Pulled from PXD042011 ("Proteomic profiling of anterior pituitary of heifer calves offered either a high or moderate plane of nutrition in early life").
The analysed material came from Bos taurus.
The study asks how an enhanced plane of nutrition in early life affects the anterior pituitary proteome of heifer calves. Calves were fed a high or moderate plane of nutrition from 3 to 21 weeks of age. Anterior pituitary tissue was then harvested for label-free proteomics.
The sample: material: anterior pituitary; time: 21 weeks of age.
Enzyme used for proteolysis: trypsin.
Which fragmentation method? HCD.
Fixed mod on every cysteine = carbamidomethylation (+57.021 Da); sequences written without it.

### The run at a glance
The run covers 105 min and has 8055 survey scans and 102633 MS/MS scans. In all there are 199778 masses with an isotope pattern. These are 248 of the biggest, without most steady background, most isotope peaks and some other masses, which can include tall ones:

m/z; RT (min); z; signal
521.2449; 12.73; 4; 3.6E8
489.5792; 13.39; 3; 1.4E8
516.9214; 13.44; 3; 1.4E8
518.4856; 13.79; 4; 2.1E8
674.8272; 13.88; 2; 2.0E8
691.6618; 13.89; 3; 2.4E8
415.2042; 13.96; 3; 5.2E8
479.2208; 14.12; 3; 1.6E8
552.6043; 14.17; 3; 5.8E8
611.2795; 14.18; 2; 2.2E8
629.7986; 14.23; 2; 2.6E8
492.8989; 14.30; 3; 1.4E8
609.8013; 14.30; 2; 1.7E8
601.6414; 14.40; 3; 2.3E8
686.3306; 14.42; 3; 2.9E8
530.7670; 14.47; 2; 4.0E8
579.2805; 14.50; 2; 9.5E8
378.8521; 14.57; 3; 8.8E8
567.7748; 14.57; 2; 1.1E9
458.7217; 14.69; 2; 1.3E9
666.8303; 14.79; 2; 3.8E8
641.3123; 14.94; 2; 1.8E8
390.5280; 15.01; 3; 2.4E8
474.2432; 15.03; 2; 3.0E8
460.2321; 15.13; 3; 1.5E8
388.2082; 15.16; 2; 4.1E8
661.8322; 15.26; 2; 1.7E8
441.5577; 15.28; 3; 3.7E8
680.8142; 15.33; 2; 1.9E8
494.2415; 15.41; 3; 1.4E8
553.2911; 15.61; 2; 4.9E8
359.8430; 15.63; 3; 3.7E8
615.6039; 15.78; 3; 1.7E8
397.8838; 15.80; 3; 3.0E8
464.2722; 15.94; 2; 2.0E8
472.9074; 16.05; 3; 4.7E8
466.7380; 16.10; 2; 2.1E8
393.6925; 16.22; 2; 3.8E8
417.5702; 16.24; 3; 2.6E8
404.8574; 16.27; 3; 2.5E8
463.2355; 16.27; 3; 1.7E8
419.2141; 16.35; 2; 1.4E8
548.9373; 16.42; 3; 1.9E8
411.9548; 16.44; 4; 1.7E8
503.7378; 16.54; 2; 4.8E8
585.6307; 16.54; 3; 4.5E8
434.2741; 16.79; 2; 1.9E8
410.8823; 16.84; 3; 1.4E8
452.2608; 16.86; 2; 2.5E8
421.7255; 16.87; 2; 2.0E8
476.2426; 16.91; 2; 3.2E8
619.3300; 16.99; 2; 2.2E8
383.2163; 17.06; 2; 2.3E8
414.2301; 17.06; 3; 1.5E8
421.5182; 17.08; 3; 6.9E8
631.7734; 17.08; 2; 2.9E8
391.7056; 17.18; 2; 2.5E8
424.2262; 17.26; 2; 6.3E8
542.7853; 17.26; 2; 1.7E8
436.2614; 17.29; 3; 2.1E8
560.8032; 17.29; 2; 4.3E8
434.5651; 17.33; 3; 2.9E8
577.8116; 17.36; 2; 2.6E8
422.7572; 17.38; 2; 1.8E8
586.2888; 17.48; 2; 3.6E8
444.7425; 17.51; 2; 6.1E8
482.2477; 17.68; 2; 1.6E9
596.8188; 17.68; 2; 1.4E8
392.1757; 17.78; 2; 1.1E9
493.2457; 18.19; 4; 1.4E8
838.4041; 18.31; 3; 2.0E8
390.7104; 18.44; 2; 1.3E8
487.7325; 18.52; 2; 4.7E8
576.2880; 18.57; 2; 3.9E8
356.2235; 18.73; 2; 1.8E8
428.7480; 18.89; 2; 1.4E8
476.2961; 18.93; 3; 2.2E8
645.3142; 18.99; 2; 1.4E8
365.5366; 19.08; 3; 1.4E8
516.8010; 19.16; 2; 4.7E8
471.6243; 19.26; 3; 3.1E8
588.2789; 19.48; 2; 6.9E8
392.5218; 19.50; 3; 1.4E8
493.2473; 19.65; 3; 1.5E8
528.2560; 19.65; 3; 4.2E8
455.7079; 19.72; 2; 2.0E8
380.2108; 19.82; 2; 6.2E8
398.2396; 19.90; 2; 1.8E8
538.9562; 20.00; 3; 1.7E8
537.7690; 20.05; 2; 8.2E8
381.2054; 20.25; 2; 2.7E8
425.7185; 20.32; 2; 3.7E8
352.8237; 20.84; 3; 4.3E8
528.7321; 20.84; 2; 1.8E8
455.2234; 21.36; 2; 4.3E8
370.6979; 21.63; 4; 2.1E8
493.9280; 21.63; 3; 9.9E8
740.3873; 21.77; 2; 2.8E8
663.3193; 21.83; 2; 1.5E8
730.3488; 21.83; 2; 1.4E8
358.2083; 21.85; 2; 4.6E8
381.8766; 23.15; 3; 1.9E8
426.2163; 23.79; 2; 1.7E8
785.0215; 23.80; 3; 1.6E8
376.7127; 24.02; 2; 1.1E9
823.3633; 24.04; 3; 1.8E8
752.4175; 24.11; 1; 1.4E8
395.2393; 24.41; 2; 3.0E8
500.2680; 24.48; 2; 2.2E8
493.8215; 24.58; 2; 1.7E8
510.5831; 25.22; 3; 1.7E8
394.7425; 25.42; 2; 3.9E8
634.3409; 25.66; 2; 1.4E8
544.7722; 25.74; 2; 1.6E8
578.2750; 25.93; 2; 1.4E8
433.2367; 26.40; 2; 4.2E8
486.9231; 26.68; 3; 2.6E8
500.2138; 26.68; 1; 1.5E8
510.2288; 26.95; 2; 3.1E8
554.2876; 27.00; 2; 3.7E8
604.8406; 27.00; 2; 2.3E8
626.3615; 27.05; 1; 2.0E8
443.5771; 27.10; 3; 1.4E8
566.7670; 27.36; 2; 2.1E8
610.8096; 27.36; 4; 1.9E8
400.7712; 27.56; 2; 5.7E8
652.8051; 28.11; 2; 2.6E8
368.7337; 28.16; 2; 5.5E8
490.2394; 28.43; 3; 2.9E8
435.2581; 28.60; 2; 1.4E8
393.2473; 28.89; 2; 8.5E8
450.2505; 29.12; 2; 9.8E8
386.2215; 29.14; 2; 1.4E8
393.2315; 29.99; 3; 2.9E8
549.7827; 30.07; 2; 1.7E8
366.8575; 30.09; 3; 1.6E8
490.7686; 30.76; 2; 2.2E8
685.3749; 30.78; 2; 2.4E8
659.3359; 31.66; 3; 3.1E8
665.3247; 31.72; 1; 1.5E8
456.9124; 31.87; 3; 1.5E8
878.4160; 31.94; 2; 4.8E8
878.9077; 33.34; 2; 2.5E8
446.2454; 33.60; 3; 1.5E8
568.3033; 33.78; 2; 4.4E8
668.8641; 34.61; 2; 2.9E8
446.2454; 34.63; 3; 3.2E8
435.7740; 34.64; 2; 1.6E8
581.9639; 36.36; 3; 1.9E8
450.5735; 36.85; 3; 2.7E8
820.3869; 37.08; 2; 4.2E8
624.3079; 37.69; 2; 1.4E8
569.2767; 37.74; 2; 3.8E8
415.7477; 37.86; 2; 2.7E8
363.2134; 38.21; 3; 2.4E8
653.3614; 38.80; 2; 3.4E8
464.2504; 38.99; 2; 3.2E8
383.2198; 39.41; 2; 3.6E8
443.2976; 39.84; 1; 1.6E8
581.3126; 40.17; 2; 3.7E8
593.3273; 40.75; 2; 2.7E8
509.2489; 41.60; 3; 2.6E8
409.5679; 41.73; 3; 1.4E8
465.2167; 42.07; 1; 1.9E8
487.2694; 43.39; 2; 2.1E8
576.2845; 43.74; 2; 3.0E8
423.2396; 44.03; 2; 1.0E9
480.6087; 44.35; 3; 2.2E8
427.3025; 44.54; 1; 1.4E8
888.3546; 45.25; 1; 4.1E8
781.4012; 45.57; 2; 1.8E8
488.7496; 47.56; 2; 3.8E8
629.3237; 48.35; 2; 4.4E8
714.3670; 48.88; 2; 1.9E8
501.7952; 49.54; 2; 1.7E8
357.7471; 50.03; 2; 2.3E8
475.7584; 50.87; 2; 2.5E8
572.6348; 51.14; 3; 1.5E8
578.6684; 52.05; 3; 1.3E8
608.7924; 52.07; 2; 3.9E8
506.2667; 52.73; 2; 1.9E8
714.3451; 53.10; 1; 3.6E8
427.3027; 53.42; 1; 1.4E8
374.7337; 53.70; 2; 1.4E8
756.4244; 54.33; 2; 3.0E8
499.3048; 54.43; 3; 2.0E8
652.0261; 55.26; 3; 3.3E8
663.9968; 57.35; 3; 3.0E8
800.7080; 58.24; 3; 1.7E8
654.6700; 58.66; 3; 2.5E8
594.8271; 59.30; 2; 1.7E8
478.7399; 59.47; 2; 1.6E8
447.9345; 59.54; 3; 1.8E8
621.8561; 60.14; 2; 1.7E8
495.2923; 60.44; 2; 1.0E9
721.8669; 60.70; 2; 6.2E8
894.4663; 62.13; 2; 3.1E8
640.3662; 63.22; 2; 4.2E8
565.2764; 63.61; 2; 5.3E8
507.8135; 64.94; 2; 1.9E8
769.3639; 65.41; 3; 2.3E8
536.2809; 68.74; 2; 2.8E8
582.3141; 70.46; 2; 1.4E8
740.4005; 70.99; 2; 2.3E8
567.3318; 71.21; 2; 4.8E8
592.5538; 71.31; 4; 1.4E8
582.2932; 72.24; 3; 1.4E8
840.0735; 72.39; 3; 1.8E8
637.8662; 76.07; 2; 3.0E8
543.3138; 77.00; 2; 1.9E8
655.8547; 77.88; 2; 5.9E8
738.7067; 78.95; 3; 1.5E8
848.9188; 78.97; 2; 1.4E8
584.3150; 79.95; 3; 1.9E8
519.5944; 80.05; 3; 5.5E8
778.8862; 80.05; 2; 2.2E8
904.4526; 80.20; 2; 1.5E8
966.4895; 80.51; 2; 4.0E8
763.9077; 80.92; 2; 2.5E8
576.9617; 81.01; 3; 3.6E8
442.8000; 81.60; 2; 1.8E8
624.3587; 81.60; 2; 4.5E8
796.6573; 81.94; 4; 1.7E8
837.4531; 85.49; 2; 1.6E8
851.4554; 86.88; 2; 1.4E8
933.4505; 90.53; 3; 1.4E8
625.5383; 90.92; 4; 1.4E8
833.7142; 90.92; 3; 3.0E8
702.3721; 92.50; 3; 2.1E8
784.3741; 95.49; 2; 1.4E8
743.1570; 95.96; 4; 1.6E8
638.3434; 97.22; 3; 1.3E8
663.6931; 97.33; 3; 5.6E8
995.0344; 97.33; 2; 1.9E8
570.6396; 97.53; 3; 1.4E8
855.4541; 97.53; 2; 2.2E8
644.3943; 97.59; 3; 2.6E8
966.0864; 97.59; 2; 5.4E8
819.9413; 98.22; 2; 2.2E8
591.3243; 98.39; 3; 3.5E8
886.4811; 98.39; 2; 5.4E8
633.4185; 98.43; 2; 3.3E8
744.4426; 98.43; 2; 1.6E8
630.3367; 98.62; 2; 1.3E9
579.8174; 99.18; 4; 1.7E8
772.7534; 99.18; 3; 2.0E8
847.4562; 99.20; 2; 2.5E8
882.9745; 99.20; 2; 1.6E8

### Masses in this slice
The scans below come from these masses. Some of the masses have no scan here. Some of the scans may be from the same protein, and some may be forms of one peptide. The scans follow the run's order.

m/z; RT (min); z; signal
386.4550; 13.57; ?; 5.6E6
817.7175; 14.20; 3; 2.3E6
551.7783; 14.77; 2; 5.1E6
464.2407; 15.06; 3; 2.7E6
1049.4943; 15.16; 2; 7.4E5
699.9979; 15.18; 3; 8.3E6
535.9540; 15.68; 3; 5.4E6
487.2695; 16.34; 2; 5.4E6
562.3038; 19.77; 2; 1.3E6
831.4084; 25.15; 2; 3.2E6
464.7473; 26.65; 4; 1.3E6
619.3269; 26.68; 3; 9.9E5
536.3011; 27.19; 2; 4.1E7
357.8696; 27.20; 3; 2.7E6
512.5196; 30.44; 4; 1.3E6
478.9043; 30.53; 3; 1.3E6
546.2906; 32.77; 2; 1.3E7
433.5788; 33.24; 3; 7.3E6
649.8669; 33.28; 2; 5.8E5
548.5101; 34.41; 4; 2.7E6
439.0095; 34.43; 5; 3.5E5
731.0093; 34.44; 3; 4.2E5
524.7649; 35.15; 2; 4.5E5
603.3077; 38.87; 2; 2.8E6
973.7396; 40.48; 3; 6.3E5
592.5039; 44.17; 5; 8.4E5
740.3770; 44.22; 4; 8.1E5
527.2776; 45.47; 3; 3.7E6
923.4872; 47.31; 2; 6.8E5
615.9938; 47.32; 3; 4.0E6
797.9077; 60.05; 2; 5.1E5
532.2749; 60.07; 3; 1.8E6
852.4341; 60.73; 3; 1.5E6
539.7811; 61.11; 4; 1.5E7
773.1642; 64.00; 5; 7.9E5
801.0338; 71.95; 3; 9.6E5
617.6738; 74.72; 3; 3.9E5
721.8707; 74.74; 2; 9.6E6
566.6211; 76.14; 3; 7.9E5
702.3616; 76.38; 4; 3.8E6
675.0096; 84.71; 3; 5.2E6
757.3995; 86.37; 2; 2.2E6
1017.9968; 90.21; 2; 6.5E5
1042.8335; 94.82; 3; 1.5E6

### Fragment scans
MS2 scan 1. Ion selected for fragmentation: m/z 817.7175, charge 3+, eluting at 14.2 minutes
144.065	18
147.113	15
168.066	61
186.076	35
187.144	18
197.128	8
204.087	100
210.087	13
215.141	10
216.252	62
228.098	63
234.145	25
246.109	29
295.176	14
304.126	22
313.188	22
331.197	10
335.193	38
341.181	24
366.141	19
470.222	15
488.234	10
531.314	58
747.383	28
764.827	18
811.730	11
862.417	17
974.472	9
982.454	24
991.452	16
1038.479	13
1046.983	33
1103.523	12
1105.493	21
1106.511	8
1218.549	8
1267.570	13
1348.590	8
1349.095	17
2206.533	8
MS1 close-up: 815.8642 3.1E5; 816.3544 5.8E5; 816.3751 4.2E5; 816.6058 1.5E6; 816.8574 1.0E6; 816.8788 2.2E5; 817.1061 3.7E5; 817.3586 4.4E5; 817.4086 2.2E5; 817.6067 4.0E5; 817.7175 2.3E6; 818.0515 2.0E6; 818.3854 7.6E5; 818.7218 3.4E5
Rank 1: GSTIETEQKEDKNEDSEPVTSK
Probability correct: 0.99
Peak annotations: y_1 147.113, y_2 234.145, y_3 335.193, y_5 531.314, y_7 747.383, y_8 862.417, y_9 991.452, y_10 1105.493, y_17++ 982.454, y_18++ 1046.983, b_3 246.109, b_5 488.234, b_9 974.472, b_10 1103.523, b_11 1218.549, y_18-NH3++ 1038.479, b_3-H2O 228.098, b_4-H2O 341.181, b_5-H2O 470.222, internal-TI-CO 187.144, internal-PV 197.128, internal-TI 215.141

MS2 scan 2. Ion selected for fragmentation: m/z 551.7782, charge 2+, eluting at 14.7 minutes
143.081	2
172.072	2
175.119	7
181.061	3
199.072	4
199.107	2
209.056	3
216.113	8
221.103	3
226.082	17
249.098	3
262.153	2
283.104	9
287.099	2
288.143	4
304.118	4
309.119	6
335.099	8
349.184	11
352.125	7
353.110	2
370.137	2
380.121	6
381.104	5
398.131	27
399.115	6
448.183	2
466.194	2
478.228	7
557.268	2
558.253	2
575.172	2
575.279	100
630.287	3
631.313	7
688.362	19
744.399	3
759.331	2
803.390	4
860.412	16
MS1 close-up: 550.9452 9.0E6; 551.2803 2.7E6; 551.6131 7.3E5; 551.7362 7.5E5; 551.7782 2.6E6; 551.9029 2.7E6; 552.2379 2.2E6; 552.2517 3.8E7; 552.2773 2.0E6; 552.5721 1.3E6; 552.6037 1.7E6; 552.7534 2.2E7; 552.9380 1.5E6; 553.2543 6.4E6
Rank 1: AADTLAEQQR
Probability correct: 0.90
Peak annotations: y_1 175.119, y_5 631.313, y_6 744.399, b_2 143.081
Probable co-eluting peptide: ENGDLPESSR (2+, m/z 552.25): y_2 262.153, y_3 349.184, y_4 478.228, y_5 575.279, y_6 688.362, y_7 803.390, y_8 860.412

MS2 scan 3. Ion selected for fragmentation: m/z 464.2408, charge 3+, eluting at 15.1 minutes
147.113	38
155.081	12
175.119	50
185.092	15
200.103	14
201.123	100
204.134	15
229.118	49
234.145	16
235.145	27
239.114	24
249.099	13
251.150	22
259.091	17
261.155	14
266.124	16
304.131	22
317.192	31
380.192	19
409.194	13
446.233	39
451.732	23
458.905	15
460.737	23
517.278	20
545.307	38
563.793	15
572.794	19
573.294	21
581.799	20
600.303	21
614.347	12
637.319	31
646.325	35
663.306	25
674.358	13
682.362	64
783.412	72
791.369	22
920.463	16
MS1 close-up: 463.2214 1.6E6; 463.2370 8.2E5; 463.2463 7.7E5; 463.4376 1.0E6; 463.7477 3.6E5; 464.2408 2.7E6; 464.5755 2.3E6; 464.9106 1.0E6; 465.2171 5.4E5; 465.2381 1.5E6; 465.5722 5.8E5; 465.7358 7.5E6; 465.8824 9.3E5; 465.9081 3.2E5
Rank 1: VEELHTHVEAAR
Probability correct: 0.99
Peak annotations: y_1 175.119, y_3 317.192, y_4 446.233, y_5 545.307, y_6 682.362, y_7 783.412, y_8 920.463, y_8++ 460.737, y_9++ 517.278, y_10++ 581.799, y_11++ 646.325, b_2 229.118, b_10++ 573.294, y_8-H2O++ 451.732, y_10-H2O++ 572.794, y_11-H2O++ 637.319, a_2 201.123, internal-HT 239.114, internal-LH 251.150, internal-EE 259.091, internal-ELH 380.192

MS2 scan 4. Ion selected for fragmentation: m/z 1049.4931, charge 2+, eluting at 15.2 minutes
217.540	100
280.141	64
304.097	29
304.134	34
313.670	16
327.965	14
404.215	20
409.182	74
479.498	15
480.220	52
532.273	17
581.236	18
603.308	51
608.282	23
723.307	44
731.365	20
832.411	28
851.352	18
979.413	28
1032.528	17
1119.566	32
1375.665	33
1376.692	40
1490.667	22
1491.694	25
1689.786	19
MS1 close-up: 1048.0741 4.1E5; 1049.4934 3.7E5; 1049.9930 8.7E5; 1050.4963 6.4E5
Rank 1: AAHEAQDGAQSSLTQAQQEK
Probability correct: 0.99
Peak annotations: y_3 404.215, y_4 532.273, y_5 603.308, y_6 731.365, y_7 832.411, y_9 1032.528, y_10 1119.566, y_13 1375.665, y_16 1689.786, b_3 280.141, b_4 409.182, b_5 480.220, b_6 608.282, b_7 723.307, b_9 851.352, b_10 979.413

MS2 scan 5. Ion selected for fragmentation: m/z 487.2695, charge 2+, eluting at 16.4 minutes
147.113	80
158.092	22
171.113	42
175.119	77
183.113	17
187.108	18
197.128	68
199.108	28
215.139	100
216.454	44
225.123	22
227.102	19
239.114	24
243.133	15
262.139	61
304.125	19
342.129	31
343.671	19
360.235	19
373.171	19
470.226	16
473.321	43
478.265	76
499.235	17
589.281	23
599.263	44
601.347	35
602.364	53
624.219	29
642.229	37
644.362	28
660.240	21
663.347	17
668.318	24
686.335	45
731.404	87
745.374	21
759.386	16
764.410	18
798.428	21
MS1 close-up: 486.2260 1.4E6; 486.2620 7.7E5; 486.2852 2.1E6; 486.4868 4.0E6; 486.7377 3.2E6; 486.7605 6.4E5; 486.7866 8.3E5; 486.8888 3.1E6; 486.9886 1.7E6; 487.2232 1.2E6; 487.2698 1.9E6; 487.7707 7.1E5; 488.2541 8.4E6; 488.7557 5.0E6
Rank 1: ELEELRGK
Probability correct: 0.85
Close rivals: anything else (0.15)
Peak annotations: y_1 147.113, y_3 360.235, y_4 473.321, y_5 602.364, y_6 731.404, b_2 243.133, y_2-NH3 187.108, b_2-H2O 225.123, a_2 215.139, parent-H2O++ 478.265

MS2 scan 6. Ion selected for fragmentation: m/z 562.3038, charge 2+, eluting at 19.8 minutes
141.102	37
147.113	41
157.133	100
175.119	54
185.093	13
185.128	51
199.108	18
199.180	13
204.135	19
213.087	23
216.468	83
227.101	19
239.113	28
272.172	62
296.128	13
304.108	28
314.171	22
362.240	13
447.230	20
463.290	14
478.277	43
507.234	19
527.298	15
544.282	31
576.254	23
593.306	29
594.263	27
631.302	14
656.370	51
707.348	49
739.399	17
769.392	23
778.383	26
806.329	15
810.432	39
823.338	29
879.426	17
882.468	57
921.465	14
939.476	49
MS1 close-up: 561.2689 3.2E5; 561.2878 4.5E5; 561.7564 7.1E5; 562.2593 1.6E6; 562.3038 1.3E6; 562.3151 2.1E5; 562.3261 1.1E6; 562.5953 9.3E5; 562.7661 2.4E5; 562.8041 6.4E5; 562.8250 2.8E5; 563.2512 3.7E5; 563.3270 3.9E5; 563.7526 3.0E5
Rank 1: ALEAFETSKK
Probability correct: 0.99
Peak annotations: y_1 147.113, y_3 362.240, y_4 463.290, y_6 739.399, y_7 810.432, y_8 939.476, b_2 185.128, b_3 314.171, y_8-H2O 921.465, a_2 157.133
Probable co-eluting peptide: HTGPNSPDTANDGFVR (3+, m/z 562.26): y_1 175.119, b_2 239.113, y_4 478.277, b_5 507.234, y_5 593.306, b_6 594.263, y_6 707.348, y_7 778.383

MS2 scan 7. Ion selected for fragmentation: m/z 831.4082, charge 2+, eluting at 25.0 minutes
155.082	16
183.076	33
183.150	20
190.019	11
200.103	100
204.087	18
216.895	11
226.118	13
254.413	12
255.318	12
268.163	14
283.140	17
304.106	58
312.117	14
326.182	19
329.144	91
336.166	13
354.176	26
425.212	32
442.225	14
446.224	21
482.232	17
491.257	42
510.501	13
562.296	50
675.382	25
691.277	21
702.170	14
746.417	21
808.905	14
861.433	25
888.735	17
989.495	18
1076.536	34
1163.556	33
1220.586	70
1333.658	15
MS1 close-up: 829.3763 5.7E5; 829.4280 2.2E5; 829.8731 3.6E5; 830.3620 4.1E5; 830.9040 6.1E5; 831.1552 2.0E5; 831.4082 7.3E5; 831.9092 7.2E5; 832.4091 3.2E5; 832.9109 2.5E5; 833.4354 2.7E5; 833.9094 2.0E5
Rank 1: AQELGSSQDALASTQR
Probability correct: 0.99
Peak annotations: y_4 491.257, y_5 562.296, y_6 675.382, y_7 746.417, y_8 861.433, y_9 989.495, y_10 1076.536, y_11 1163.556, y_12 1220.586, y_13 1333.658, b_2 200.103, b_3 329.144, b_4 442.225, b_2-NH3 183.076, b_3-NH3 312.117, b_5-NH3 482.232

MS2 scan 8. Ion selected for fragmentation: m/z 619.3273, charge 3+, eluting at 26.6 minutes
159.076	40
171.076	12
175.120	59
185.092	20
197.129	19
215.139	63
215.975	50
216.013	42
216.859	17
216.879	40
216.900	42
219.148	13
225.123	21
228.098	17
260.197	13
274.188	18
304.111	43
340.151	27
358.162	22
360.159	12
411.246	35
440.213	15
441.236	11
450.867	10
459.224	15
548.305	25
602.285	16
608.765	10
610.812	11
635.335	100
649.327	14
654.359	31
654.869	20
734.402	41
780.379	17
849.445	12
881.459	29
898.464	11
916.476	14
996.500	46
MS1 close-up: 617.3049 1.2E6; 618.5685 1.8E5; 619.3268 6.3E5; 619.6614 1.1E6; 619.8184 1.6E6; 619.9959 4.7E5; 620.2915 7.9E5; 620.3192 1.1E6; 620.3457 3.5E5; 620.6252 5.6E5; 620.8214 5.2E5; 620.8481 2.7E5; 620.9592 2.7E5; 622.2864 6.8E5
Rank 1: ASSTTTPEPIRKPWER
Probability correct: 0.90
Peak annotations: y_1 175.120, y_10++ 654.359, y_14++ 849.445, b_2 159.076, b_12++ 635.335, b_3-H2O 228.098

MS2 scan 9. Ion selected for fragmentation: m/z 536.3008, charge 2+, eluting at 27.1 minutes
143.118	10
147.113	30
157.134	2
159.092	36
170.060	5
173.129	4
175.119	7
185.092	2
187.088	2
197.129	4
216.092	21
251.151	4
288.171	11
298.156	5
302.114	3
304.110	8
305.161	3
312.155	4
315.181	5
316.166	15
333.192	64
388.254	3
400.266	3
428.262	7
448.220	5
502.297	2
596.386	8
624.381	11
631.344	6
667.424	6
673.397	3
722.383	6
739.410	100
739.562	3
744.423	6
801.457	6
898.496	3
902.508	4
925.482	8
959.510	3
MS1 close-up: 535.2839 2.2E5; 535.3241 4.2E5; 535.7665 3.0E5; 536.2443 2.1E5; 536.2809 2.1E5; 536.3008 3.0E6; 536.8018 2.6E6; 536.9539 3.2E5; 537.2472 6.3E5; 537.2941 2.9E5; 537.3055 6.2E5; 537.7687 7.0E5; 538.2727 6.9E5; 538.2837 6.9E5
Rank 1: RVATPVDWK
Probability correct: 0.99
Peak annotations: y_1 147.113, y_2 333.192, y_3 448.220, b_4 428.262, b_6 624.381, b_7 739.410, b_8 925.482, y_2-H2O 315.181, y_2-NH3 316.166, b_7-NH3 722.383, a_4 400.266, a_6 596.386, internal-PV 197.129, internal-DW 302.114, internal-PVD 312.155, imm. W 159.092

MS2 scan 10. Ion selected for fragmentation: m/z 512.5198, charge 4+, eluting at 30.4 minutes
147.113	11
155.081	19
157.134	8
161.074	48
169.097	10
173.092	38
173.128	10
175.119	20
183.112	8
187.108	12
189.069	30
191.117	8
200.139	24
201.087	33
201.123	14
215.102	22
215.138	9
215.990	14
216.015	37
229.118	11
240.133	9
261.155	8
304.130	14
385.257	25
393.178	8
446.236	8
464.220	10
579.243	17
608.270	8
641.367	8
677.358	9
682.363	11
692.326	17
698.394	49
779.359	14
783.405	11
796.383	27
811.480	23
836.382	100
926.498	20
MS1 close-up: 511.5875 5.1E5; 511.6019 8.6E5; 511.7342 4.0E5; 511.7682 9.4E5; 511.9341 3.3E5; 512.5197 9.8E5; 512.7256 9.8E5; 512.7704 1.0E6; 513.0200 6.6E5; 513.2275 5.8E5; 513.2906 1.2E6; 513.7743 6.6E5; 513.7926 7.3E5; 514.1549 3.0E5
Against scan 3, this peptide measures about 656.35 Da heavier. Shared peaks include scan 3's y_1, y_4, y_6 and y_7.
Rank 1: AELSQKVEELHTHVEAAR
Probability correct: 0.90
Peak annotations: y_1 175.119, y_4 446.236, y_6 682.363, y_7 783.405, b_2 201.087, a_2 173.092

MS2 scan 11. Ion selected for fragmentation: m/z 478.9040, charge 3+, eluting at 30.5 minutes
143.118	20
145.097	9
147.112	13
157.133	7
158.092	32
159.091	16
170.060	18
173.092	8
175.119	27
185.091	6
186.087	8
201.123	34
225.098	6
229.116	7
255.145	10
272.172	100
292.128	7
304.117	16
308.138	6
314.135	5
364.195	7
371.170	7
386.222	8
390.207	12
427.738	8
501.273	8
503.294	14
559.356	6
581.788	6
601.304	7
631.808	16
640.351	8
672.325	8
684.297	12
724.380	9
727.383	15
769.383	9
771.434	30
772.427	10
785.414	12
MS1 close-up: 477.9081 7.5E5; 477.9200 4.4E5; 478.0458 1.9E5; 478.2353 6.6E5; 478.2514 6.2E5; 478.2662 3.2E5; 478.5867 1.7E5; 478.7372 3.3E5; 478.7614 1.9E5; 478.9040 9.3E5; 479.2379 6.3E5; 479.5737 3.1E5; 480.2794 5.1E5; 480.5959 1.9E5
Rank 1: ATTCFPRPMTPR
Probability correct: 0.99
Peak annotations: y_1 175.119, y_2 272.172, y_5 601.304, y_7++ 427.738, y_8++ 501.273, y_10++ 631.808, b_2 173.092, y_1-NH3 158.092, y_2-NH3 255.145, a_2 145.097

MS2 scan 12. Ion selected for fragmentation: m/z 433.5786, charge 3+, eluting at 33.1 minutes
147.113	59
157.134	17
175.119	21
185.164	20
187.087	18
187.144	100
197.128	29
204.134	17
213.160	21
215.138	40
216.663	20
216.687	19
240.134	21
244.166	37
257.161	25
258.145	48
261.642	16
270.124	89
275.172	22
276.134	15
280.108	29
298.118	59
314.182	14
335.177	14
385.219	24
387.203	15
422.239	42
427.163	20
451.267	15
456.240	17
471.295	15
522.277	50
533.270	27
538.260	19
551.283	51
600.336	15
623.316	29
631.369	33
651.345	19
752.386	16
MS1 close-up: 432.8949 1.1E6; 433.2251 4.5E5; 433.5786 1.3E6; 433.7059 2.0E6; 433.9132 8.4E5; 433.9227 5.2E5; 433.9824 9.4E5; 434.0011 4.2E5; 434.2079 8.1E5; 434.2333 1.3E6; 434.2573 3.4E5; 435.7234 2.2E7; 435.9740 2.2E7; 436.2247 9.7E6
Rank 1: REVHFLELQK
Probability correct: 0.99
Peak annotations: y_1 147.113, y_2 275.172, b_3 385.219, b_4 522.277, b_4++ 261.642, b_5++ 335.177, b_7++ 456.240, y_2-H2O 257.161, y_2-NH3 258.145

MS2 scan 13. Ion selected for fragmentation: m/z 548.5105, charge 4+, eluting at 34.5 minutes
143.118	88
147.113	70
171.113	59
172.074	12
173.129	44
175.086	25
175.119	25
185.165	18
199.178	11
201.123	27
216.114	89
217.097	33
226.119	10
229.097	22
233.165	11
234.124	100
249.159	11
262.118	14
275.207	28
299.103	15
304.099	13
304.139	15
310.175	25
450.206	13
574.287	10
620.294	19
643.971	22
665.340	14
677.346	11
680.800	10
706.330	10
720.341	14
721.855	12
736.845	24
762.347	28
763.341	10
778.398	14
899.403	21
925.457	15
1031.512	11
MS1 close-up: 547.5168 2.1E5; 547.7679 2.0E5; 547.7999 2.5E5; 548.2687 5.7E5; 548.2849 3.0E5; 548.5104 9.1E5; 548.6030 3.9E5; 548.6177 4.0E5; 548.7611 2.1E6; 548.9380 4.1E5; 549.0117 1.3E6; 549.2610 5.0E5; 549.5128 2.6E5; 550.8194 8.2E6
Rank 1: NFASRPYTFHAHGMTYYK
Probability correct: 0.90
Peak annotations: y_1 147.113, y_2 310.175, y_4 574.287, y_6 762.347, y_7 899.403, y_7++ 450.206, y_15+++ 620.294, y_16+++ 643.971, b_2 262.118, b_12-H2O++ 706.330, a_2 234.124

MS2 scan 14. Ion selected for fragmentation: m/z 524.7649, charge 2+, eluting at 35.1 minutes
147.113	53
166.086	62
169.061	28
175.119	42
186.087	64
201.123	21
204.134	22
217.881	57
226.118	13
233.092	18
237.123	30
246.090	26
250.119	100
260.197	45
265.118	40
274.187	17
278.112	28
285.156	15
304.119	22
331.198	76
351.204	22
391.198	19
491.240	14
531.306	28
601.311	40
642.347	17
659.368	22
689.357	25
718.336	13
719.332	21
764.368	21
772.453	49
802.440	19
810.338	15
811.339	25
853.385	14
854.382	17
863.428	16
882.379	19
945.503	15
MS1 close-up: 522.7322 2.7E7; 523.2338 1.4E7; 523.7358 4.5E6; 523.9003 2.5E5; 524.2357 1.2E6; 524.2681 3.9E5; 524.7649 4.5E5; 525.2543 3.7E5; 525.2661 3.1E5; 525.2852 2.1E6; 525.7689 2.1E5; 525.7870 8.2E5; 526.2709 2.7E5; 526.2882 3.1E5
Rank 1: GQVYPWGNK
Probability correct: 0.99
Peak annotations: y_1 147.113, y_5 601.311, y_6 764.368, y_7 863.428, b_2 186.087, b_3 285.156, b_2-NH3 169.061

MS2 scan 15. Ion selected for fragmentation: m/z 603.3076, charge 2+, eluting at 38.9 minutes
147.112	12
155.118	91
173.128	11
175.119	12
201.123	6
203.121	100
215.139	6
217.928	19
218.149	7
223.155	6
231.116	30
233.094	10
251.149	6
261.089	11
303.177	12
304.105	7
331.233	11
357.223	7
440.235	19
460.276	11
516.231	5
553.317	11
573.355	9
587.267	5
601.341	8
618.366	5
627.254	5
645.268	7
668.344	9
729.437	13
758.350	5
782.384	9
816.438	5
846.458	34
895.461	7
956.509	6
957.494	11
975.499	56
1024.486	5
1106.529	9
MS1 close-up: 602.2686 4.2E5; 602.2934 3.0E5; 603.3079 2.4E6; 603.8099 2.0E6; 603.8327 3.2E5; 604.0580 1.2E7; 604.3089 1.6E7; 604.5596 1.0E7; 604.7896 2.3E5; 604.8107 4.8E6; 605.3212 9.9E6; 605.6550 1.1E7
Rank 1: VMEGSELELAK
Probability correct: 0.99
Peak annotations: y_1 147.112, y_2 218.149, y_3 331.233, y_4 460.276, y_5 573.355, y_8 846.458, y_9 975.499, y_10 1106.529, b_2 231.116, y_2-NH3 201.123, y_9-H2O 957.494, a_2 203.121, internal-ME-CO 233.094, internal-ME 261.089

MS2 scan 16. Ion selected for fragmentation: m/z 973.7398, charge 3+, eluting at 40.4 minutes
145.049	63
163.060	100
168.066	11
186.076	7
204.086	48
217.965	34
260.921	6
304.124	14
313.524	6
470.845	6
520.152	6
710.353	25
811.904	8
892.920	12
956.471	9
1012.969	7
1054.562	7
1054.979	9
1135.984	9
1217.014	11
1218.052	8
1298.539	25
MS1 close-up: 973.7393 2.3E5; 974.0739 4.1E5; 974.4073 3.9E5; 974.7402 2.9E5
Rank 1: unassigned

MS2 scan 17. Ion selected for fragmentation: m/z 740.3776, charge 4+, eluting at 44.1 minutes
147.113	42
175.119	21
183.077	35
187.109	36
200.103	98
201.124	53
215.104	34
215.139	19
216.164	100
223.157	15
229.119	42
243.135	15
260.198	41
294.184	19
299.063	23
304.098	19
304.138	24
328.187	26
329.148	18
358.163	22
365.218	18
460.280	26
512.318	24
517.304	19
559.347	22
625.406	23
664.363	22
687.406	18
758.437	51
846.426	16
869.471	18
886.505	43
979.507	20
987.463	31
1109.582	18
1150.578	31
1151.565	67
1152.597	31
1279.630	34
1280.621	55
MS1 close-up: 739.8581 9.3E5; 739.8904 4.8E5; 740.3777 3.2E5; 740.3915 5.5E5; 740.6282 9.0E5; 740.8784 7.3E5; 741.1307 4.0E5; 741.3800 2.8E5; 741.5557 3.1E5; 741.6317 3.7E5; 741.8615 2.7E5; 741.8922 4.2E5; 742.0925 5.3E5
Rank 1: VEELHTHVEAARQEQSEVQAQVAELK
Probability correct: 0.90
Peak annotations: y_1 147.113, y_2 260.198, y_4 460.280, y_5 559.347, y_6 687.406, y_7 758.437, y_8 886.505, b_2 229.119, b_3 358.163, b_17++ 987.463, y_8-NH3 869.471, a_2 201.124
Probable co-eluting peptide: AQEGGGSEVFQELK (2+, m/z 739.86): b_2 200.103, b_3 329.148, y_4 517.304, y_11 1150.578, y_12 1279.630

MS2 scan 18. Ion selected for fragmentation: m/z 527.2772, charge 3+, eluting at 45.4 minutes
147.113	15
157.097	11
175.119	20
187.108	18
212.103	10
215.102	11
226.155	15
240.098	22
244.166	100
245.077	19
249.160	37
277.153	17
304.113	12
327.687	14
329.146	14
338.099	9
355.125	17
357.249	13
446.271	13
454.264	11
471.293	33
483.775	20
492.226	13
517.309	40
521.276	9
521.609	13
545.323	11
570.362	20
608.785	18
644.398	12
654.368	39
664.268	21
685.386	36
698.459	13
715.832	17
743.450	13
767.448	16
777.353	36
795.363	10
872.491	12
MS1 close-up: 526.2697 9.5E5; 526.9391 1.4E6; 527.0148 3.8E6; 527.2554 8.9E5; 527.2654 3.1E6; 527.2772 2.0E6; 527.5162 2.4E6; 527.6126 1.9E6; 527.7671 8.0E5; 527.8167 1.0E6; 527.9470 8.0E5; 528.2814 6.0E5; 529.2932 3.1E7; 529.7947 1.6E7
Rank 1: QQDELAQLHASLAR
Probability correct: 0.90
Peak annotations: y_1 175.119, y_4 446.271, y_5 517.309, y_6 654.368, y_6++ 327.687, y_7 767.448, y_9++ 483.775, b_2-NH3 240.098, b_3-NH3 355.125, b_7-H2O 795.363, parent-H2O+++ 521.276, parent-H2O+++ isotope 521.609

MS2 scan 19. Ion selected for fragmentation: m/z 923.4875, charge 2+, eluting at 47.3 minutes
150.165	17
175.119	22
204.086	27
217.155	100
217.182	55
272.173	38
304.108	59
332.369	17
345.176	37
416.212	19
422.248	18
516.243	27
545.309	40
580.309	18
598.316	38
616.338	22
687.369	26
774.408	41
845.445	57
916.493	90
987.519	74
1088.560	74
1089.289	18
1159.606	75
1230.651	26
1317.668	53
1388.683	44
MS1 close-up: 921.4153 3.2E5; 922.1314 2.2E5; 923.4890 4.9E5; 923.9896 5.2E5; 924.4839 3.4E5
Rank 1: IATTAASAATAAASAAATTPR
Probability correct: 0.99
Peak annotations: y_1 175.119, y_2 272.173, y_5 545.309, y_8 774.408, y_9 845.445, y_10 916.493, y_11 987.519, y_12 1088.560, y_13++ 580.309, y_15 1317.668, b_7 616.338, b_8 687.369, b_14 1159.606, b_15 1230.651, b_7-H2O 598.316, internal-ATTA 345.176

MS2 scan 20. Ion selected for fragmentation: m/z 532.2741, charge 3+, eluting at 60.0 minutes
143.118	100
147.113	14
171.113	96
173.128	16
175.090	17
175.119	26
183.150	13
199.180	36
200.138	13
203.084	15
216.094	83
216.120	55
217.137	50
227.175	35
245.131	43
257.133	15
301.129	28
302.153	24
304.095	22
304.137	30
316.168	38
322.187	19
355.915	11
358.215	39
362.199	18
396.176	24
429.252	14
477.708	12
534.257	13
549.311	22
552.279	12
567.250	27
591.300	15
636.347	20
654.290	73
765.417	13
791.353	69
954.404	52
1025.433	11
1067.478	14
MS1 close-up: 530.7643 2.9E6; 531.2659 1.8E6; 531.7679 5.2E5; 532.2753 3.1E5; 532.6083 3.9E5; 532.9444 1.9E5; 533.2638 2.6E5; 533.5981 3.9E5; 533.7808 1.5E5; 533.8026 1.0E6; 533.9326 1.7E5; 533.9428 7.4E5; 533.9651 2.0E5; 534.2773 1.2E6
Rank 1: VAMLLLYHSSMSSR
Probability correct: 0.99
Peak annotations: y_1 175.119, y_5 567.250, y_6 654.290, y_7 791.353, y_7++ 396.176, y_8 954.404, y_8++ 477.708, y_9 1067.478, y_9++ 534.257, b_2 171.113, b_3 302.153, a_2 143.118, internal-AM-CO 175.090, internal-LL-CO 199.180, internal-AM 203.084, internal-ML-CO 217.137, internal-LL 227.175, internal-ML 245.131, internal-YH 301.129, internal-AML 316.168, internal-MLL 358.215, internal-AMLL 429.252

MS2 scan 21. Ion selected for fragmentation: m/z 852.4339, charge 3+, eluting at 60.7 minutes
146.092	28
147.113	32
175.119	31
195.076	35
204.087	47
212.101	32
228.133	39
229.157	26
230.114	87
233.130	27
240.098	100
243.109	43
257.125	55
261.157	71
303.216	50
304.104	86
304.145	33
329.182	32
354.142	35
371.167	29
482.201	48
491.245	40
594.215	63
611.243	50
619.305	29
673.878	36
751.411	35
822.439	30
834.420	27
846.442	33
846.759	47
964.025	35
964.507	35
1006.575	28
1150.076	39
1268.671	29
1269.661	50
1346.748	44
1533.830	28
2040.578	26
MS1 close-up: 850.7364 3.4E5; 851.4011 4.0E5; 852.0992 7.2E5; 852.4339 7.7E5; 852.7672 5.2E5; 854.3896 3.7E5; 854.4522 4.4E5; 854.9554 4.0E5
Rank 1: QQNQELQEQLRGLEQLQTENK with an M+1 precursor
Probability correct: 0.90
Peak annotations: y_1 147.113, y_2 261.157, y_4 491.245, y_5 619.305, y_16++ 964.025, b_2 257.125, b_3 371.167, b_2-NH3 240.098, b_3-NH3 354.142, b_4-NH3 482.201, b_5-NH3 611.243

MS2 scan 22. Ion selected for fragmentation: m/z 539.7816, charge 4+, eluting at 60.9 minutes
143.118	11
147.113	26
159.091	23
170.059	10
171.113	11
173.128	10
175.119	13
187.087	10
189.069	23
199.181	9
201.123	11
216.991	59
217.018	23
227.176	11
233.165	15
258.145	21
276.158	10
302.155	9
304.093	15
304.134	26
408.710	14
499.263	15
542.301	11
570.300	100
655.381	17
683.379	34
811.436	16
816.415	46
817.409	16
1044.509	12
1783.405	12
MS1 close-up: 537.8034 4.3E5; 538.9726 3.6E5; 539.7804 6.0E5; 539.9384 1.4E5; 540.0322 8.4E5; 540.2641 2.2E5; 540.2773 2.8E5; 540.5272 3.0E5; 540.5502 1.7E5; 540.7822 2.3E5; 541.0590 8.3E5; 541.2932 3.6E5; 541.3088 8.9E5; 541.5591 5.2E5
Rank 1: NRDLAIQLGMLDPAEKDEK
Probability correct: 0.90
Peak annotations: y_1 147.113, y_2 276.158, y_7 816.415, y_7++ 408.710, y_9 1044.509, b_4 499.263, b_5 570.300, b_6 683.379, b_7 811.436, y_2-H2O 258.145, y_3-H2O++ 187.087, a_5 542.301, internal-LG-CO 143.118, internal-LG 171.113, internal-GM 189.069, internal-LGM 302.155

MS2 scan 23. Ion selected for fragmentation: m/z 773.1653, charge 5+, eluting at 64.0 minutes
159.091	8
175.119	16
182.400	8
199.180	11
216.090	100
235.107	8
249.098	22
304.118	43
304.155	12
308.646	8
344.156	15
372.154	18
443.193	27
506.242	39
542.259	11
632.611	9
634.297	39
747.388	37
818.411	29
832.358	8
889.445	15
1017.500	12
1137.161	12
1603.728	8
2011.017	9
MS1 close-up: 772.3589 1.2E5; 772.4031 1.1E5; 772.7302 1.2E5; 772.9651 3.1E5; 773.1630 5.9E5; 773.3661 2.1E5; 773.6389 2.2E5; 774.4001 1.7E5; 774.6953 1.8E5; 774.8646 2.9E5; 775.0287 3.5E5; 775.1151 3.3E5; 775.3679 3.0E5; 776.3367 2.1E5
Rank 1: EPPRAGDRESEWLEEQQGRPFCSTQAALQAMER with an M+2 precursor
Probability correct: 0.60
Close rivals: anything else (0.40)
Peak annotations: y_1 175.119, y_4 506.242, y_5 634.297, y_6 747.388, y_7 818.411, y_8 889.445, y_9 1017.500, y_5-H2O++ 308.646, imm. W 159.091

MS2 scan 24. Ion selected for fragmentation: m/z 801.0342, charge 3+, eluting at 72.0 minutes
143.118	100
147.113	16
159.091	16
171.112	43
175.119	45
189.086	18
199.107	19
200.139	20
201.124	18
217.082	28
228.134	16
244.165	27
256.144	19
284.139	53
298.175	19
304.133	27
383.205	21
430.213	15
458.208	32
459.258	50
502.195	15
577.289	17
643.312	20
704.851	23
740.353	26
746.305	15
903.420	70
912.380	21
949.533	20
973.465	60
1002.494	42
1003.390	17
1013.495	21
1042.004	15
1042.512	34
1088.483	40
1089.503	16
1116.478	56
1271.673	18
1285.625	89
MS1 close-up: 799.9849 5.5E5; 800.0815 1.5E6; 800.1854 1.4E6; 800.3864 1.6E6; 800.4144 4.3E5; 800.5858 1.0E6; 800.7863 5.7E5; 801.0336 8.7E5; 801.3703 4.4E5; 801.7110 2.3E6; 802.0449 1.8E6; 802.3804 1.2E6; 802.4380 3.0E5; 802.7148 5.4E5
Rank 1: SGAGRDDSPCIPWVYYSTVDR
Probability correct: 0.90
Peak annotations: y_1 175.119, y_5 577.289, y_6 740.353, y_7 903.420, y_8 1002.494, y_10 1285.625, y_10++ 643.312, b_8 746.305, b_10 1003.390, b_10++ 502.195, b_11 1116.478, a_11 1088.483, internal-PWV 383.205, internal-SPCI 458.208, imm. W 159.091

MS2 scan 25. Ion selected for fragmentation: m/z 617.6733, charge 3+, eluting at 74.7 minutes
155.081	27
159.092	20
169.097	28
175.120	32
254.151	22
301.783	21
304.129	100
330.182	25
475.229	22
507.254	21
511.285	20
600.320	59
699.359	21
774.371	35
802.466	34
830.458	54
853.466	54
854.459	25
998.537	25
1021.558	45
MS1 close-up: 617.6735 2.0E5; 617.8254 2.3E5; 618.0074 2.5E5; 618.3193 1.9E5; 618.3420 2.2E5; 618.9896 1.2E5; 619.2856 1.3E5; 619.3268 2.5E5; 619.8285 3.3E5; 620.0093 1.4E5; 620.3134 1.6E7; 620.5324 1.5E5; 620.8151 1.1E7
Rank 1: RTMAGISLPAPGVPAWAR
Probability correct: 0.60
Close rivals: anything else (0.40)
Peak annotations: y_1 175.120, y_5 600.320, y_8 853.466, y_10 1021.558, y_10++ 511.285, b_8 830.458, b_10 998.537, b_7-H2O 699.359, internal-PG 155.081, internal-PA 169.097, internal-PGV 254.151, imm. W 159.092

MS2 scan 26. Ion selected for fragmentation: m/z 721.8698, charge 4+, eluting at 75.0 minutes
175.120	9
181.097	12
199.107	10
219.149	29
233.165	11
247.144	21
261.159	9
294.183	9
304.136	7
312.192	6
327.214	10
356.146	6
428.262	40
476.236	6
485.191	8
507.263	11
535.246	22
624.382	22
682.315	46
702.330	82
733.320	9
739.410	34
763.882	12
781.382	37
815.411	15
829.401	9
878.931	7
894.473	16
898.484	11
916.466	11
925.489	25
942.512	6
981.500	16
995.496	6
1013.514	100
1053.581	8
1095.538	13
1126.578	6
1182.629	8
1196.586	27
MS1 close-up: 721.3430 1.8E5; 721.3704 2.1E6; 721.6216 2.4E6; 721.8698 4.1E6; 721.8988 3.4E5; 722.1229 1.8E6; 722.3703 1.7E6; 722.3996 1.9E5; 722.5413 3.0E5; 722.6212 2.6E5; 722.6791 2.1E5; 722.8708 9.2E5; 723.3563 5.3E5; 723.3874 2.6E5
Rank 1: RVATPVDWKNGDSVM(ox)VLPTVPEEEAK with an M+1 precursor
Probability correct: 0.60
Close rivals: RVATPVDWKN(deam)GDSVM(ox)VLPTVPEEEAK (0.20); RVATPVDWKNGDSVMVLP(ox)TVPEEEAK with an M+1 precursor (0.05)
Peak annotations, assuming the first: y_4 476.236, y_6 702.330, b_3 327.214, b_4 428.262, b_6 624.382, b_7 739.410, b_8 925.489, b_9 1053.581, internal-LPT-H2O 294.183, internal-LPT 312.192, internal-PEE 356.146, internal-PEEE 485.191

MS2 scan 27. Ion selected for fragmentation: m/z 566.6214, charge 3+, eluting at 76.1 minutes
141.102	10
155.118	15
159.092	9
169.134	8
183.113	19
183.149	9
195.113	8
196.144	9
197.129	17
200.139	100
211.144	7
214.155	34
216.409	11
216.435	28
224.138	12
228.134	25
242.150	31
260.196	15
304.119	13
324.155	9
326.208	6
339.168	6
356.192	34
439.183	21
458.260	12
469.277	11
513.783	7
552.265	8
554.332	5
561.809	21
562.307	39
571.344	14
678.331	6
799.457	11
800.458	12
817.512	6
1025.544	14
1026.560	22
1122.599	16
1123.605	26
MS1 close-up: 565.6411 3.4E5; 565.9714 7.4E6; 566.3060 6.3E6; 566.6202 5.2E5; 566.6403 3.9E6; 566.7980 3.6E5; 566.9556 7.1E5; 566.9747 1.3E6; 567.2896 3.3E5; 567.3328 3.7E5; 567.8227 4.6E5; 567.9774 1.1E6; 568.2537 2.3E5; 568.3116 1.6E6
Rank 1: AGLQAFFWVQDCKK
Probability correct: 0.60
Close rivals: anything else (0.40)
Peak annotations: y_5 678.331, b_3 242.150, b_3-H2O 224.138, a_3 214.155, imm. W 159.092

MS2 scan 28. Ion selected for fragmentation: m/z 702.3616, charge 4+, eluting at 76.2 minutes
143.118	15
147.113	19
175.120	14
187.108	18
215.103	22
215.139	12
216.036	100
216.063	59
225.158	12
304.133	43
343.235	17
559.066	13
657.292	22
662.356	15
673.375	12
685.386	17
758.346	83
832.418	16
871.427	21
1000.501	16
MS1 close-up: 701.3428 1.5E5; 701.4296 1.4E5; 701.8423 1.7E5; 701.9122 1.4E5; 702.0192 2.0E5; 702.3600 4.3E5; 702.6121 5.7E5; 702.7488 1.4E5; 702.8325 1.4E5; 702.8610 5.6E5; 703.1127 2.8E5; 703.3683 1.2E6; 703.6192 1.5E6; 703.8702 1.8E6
Rank 1: LREFASHLQQLQGALNELTEEHSR
Probability correct: 0.60
Close rivals: anything else (0.40)
Peak annotations: y_1 175.120, y_5 657.292, y_6 758.346, y_7 871.427, b_11++ 662.356

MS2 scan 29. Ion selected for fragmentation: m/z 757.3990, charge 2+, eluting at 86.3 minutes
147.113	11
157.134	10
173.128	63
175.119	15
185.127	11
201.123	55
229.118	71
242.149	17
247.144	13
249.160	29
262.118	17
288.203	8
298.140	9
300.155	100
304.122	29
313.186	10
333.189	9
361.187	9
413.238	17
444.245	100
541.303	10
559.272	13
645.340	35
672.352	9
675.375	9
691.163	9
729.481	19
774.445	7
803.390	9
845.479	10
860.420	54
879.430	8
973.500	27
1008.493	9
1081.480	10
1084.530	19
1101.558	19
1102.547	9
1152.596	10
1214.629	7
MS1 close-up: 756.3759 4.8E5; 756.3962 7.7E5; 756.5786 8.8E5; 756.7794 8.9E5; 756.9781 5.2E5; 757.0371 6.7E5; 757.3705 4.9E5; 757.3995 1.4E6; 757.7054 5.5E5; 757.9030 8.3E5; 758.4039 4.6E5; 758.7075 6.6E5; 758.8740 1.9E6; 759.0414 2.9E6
Rank 1: DLAIQLGMLDPAEK
Probability correct: 0.99
Peak annotations: y_1 147.113, y_4 444.245, y_5 559.272, y_6 672.352, y_7 803.390, y_8 860.420, y_9 973.500, y_10 1101.558, b_2 229.118, b_3 300.155, b_4 413.238, b_5 541.303, y_10-NH3 1084.530, a_2 201.123, internal-LA-CO 157.134, internal-LA 185.127, internal-IQ 242.149, internal-PAE 298.140, internal-AIQ 313.186

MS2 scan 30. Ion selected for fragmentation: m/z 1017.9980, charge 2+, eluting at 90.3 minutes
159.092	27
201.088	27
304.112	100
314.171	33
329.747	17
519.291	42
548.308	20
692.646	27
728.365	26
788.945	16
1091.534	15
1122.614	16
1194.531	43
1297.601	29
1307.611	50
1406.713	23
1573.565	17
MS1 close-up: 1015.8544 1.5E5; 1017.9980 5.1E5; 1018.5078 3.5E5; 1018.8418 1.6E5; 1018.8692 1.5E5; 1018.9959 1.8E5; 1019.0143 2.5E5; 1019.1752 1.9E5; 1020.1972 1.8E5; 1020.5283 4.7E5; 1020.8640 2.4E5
Rank 1: AELWEVLDTSDLDNVTSK
Probability correct: 0.90
Peak annotations: y_5 548.308, y_11 1194.531, y_12 1307.611, y_13 1406.713, b_2 201.088, b_3 314.171, b_6 728.365, imm. W 159.092

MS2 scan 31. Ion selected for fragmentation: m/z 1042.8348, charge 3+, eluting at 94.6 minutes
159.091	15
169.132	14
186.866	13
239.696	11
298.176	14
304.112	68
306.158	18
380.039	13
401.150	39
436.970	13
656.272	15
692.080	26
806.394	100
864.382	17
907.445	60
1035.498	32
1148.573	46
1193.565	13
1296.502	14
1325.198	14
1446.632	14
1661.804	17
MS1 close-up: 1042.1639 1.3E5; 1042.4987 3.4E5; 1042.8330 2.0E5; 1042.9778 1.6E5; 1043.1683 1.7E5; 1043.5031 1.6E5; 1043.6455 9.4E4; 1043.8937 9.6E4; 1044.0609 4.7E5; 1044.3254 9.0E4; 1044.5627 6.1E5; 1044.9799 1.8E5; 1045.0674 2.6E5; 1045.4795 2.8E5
Rank 1: VASSSGNNFLSGSPASPMGDILQTPQFQMR with an M+2 precursor
Probability correct: 0.60
Close rivals: anything else (0.40)
Peak annotations: y_2 306.158, y_6 806.394, y_7 907.445, y_8 1035.498, y_9 1148.573, y_14 1661.804, b_9 864.382, b_16-NH3 1446.632, internal-PMGD 401.150

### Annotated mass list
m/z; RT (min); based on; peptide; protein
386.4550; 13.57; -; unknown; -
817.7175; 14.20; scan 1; GSTIETEQKEDKNEDSEPVTSK; ENAH
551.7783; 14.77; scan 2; AADTLAEQQR; NUMA1
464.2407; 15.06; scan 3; VEELHTHVEAAR; NUMA1
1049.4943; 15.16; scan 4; AAHEAQDGAQSSLTQAQQEK; NUMA1
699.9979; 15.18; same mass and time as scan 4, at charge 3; AAHEAQDGAQSSLTQAQQEK; NUMA1
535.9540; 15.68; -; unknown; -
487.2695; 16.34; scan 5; ELEELRGK; NUMA1
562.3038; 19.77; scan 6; ALEAFETSKK; SORD
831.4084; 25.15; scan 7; AQELGSSQDALASTQR; NUMA1
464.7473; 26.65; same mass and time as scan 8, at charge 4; ASSTTTPEPIRKPWER; ENAH
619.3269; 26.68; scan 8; ASSTTTPEPIRKPWER; ENAH
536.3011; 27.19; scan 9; RVATPVDWK; PRDX6
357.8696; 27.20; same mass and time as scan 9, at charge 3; RVATPVDWK; PRDX6
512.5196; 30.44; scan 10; AELSQKVEELHTHVEAAR; NUMA1
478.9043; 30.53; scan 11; ATTCFPRPMTPR; NUMA1
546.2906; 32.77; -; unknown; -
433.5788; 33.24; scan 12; REVHFLELQK; NUMA1
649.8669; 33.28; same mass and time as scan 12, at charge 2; REVHFLELQK; NUMA1
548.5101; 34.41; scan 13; NFASRPYTFHAHGMTYYK; ferroxidase (A0A3Q1NJB1)
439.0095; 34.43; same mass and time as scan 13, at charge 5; NFASRPYTFHAHGMTYYK; ferroxidase (A0A3Q1NJB1)
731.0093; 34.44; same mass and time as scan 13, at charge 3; NFASRPYTFHAHGMTYYK; ferroxidase (A0A3Q1NJB1)
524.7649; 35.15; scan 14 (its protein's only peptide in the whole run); GQVYPWGNK; SUMF2 (rests on one peptide)
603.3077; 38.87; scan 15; VMEGSELELAK; NUMA1
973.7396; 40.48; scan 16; unknown; -
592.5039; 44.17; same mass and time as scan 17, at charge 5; VEELHTHVEAARQEQSEVQAQVAELK; NUMA1
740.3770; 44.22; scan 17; VEELHTHVEAARQEQSEVQAQVAELK; NUMA1
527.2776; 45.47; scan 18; QQDELAQLHASLAR; NUMA1
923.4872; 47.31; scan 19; IATTAASAATAAASAAATTPR; NUMA1
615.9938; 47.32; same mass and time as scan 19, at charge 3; IATTAASAATAAASAAATTPR; NUMA1
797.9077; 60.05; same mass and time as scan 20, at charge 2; VAMLLLYHSSMSSR; NUMA1
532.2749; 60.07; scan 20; VAMLLLYHSSMSSR; NUMA1
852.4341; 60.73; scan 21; QQNQELQEQLRGLEQLQTENK with an M+1 precursor; NUMA1
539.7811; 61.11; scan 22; NRDLAIQLGMLDPAEKDEK; PRDX6
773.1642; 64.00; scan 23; EPPRAGDRESEWLEEQQGRPFCSTQAALQAMER with an M+2 precursor (uncertain); NUMA1, if the peptide is right
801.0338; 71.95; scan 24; SGAGRDDSPCIPWVYYSTVDR; ferroxidase (A0A3Q1NJB1)
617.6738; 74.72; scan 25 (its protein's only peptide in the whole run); RTMAGISLPAPGVPAWAR (uncertain); MEA1, if the peptide is right (rests on one peptide)
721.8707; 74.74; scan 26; RVATPVDWKNGDSVM(ox)VLPTVPEEEAK with an M+1 precursor (modification uncertain); a variant or close relative of PRDX6
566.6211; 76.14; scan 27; AGLQAFFWVQDCKK (uncertain); ferroxidase (A0A3Q1NJB1), if the peptide is right
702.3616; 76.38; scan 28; LREFASHLQQLQGALNELTEEHSR (uncertain); NUMA1, if the peptide is right
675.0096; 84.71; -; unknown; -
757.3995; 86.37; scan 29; DLAIQLGMLDPAEK; PRDX6
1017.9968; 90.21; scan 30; AELWEVLDTSDLDNVTSK; SSH3
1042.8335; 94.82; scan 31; VASSSGNNFLSGSPASPMGDILQTPQFQMR with an M+2 precursor (uncertain); NUMA1, if the peptide is right

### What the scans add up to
- Scans 1 and 8: 2 peptides of Protein enabled homolog (ENAH, F1N214). These scans cover residues 689-726 of its 797 residues.
- Scans 2, 3, 4, 5, 7, 10, 11, 12, 15, 17, 18, 19, 20 and 21: 14 peptides of Nuclear mitotic apparatus protein 1 (NUMA1, A0ABI0P0E9). These scans cover residues 87-111, 177-186, 276-283, 625-676, 724-733, 869-882, 1174-1189, 1624-1644, 2004-2015 and 2087-2107 of its 2114 residues. Scans 23, 28 and 31 may belong here too.
- Scans 9, 22, 26 and 29: 4 peptides of Peroxiredoxin-6 (PRDX6, O77834) or of its close relatives.
- Scans 13 and 24: 2 peptides of ferroxidase (CP, A0A3Q1NJB1). These scans cover residues 111-128 and 860-880 of its 1060 residues. Scan 27 may belong here too.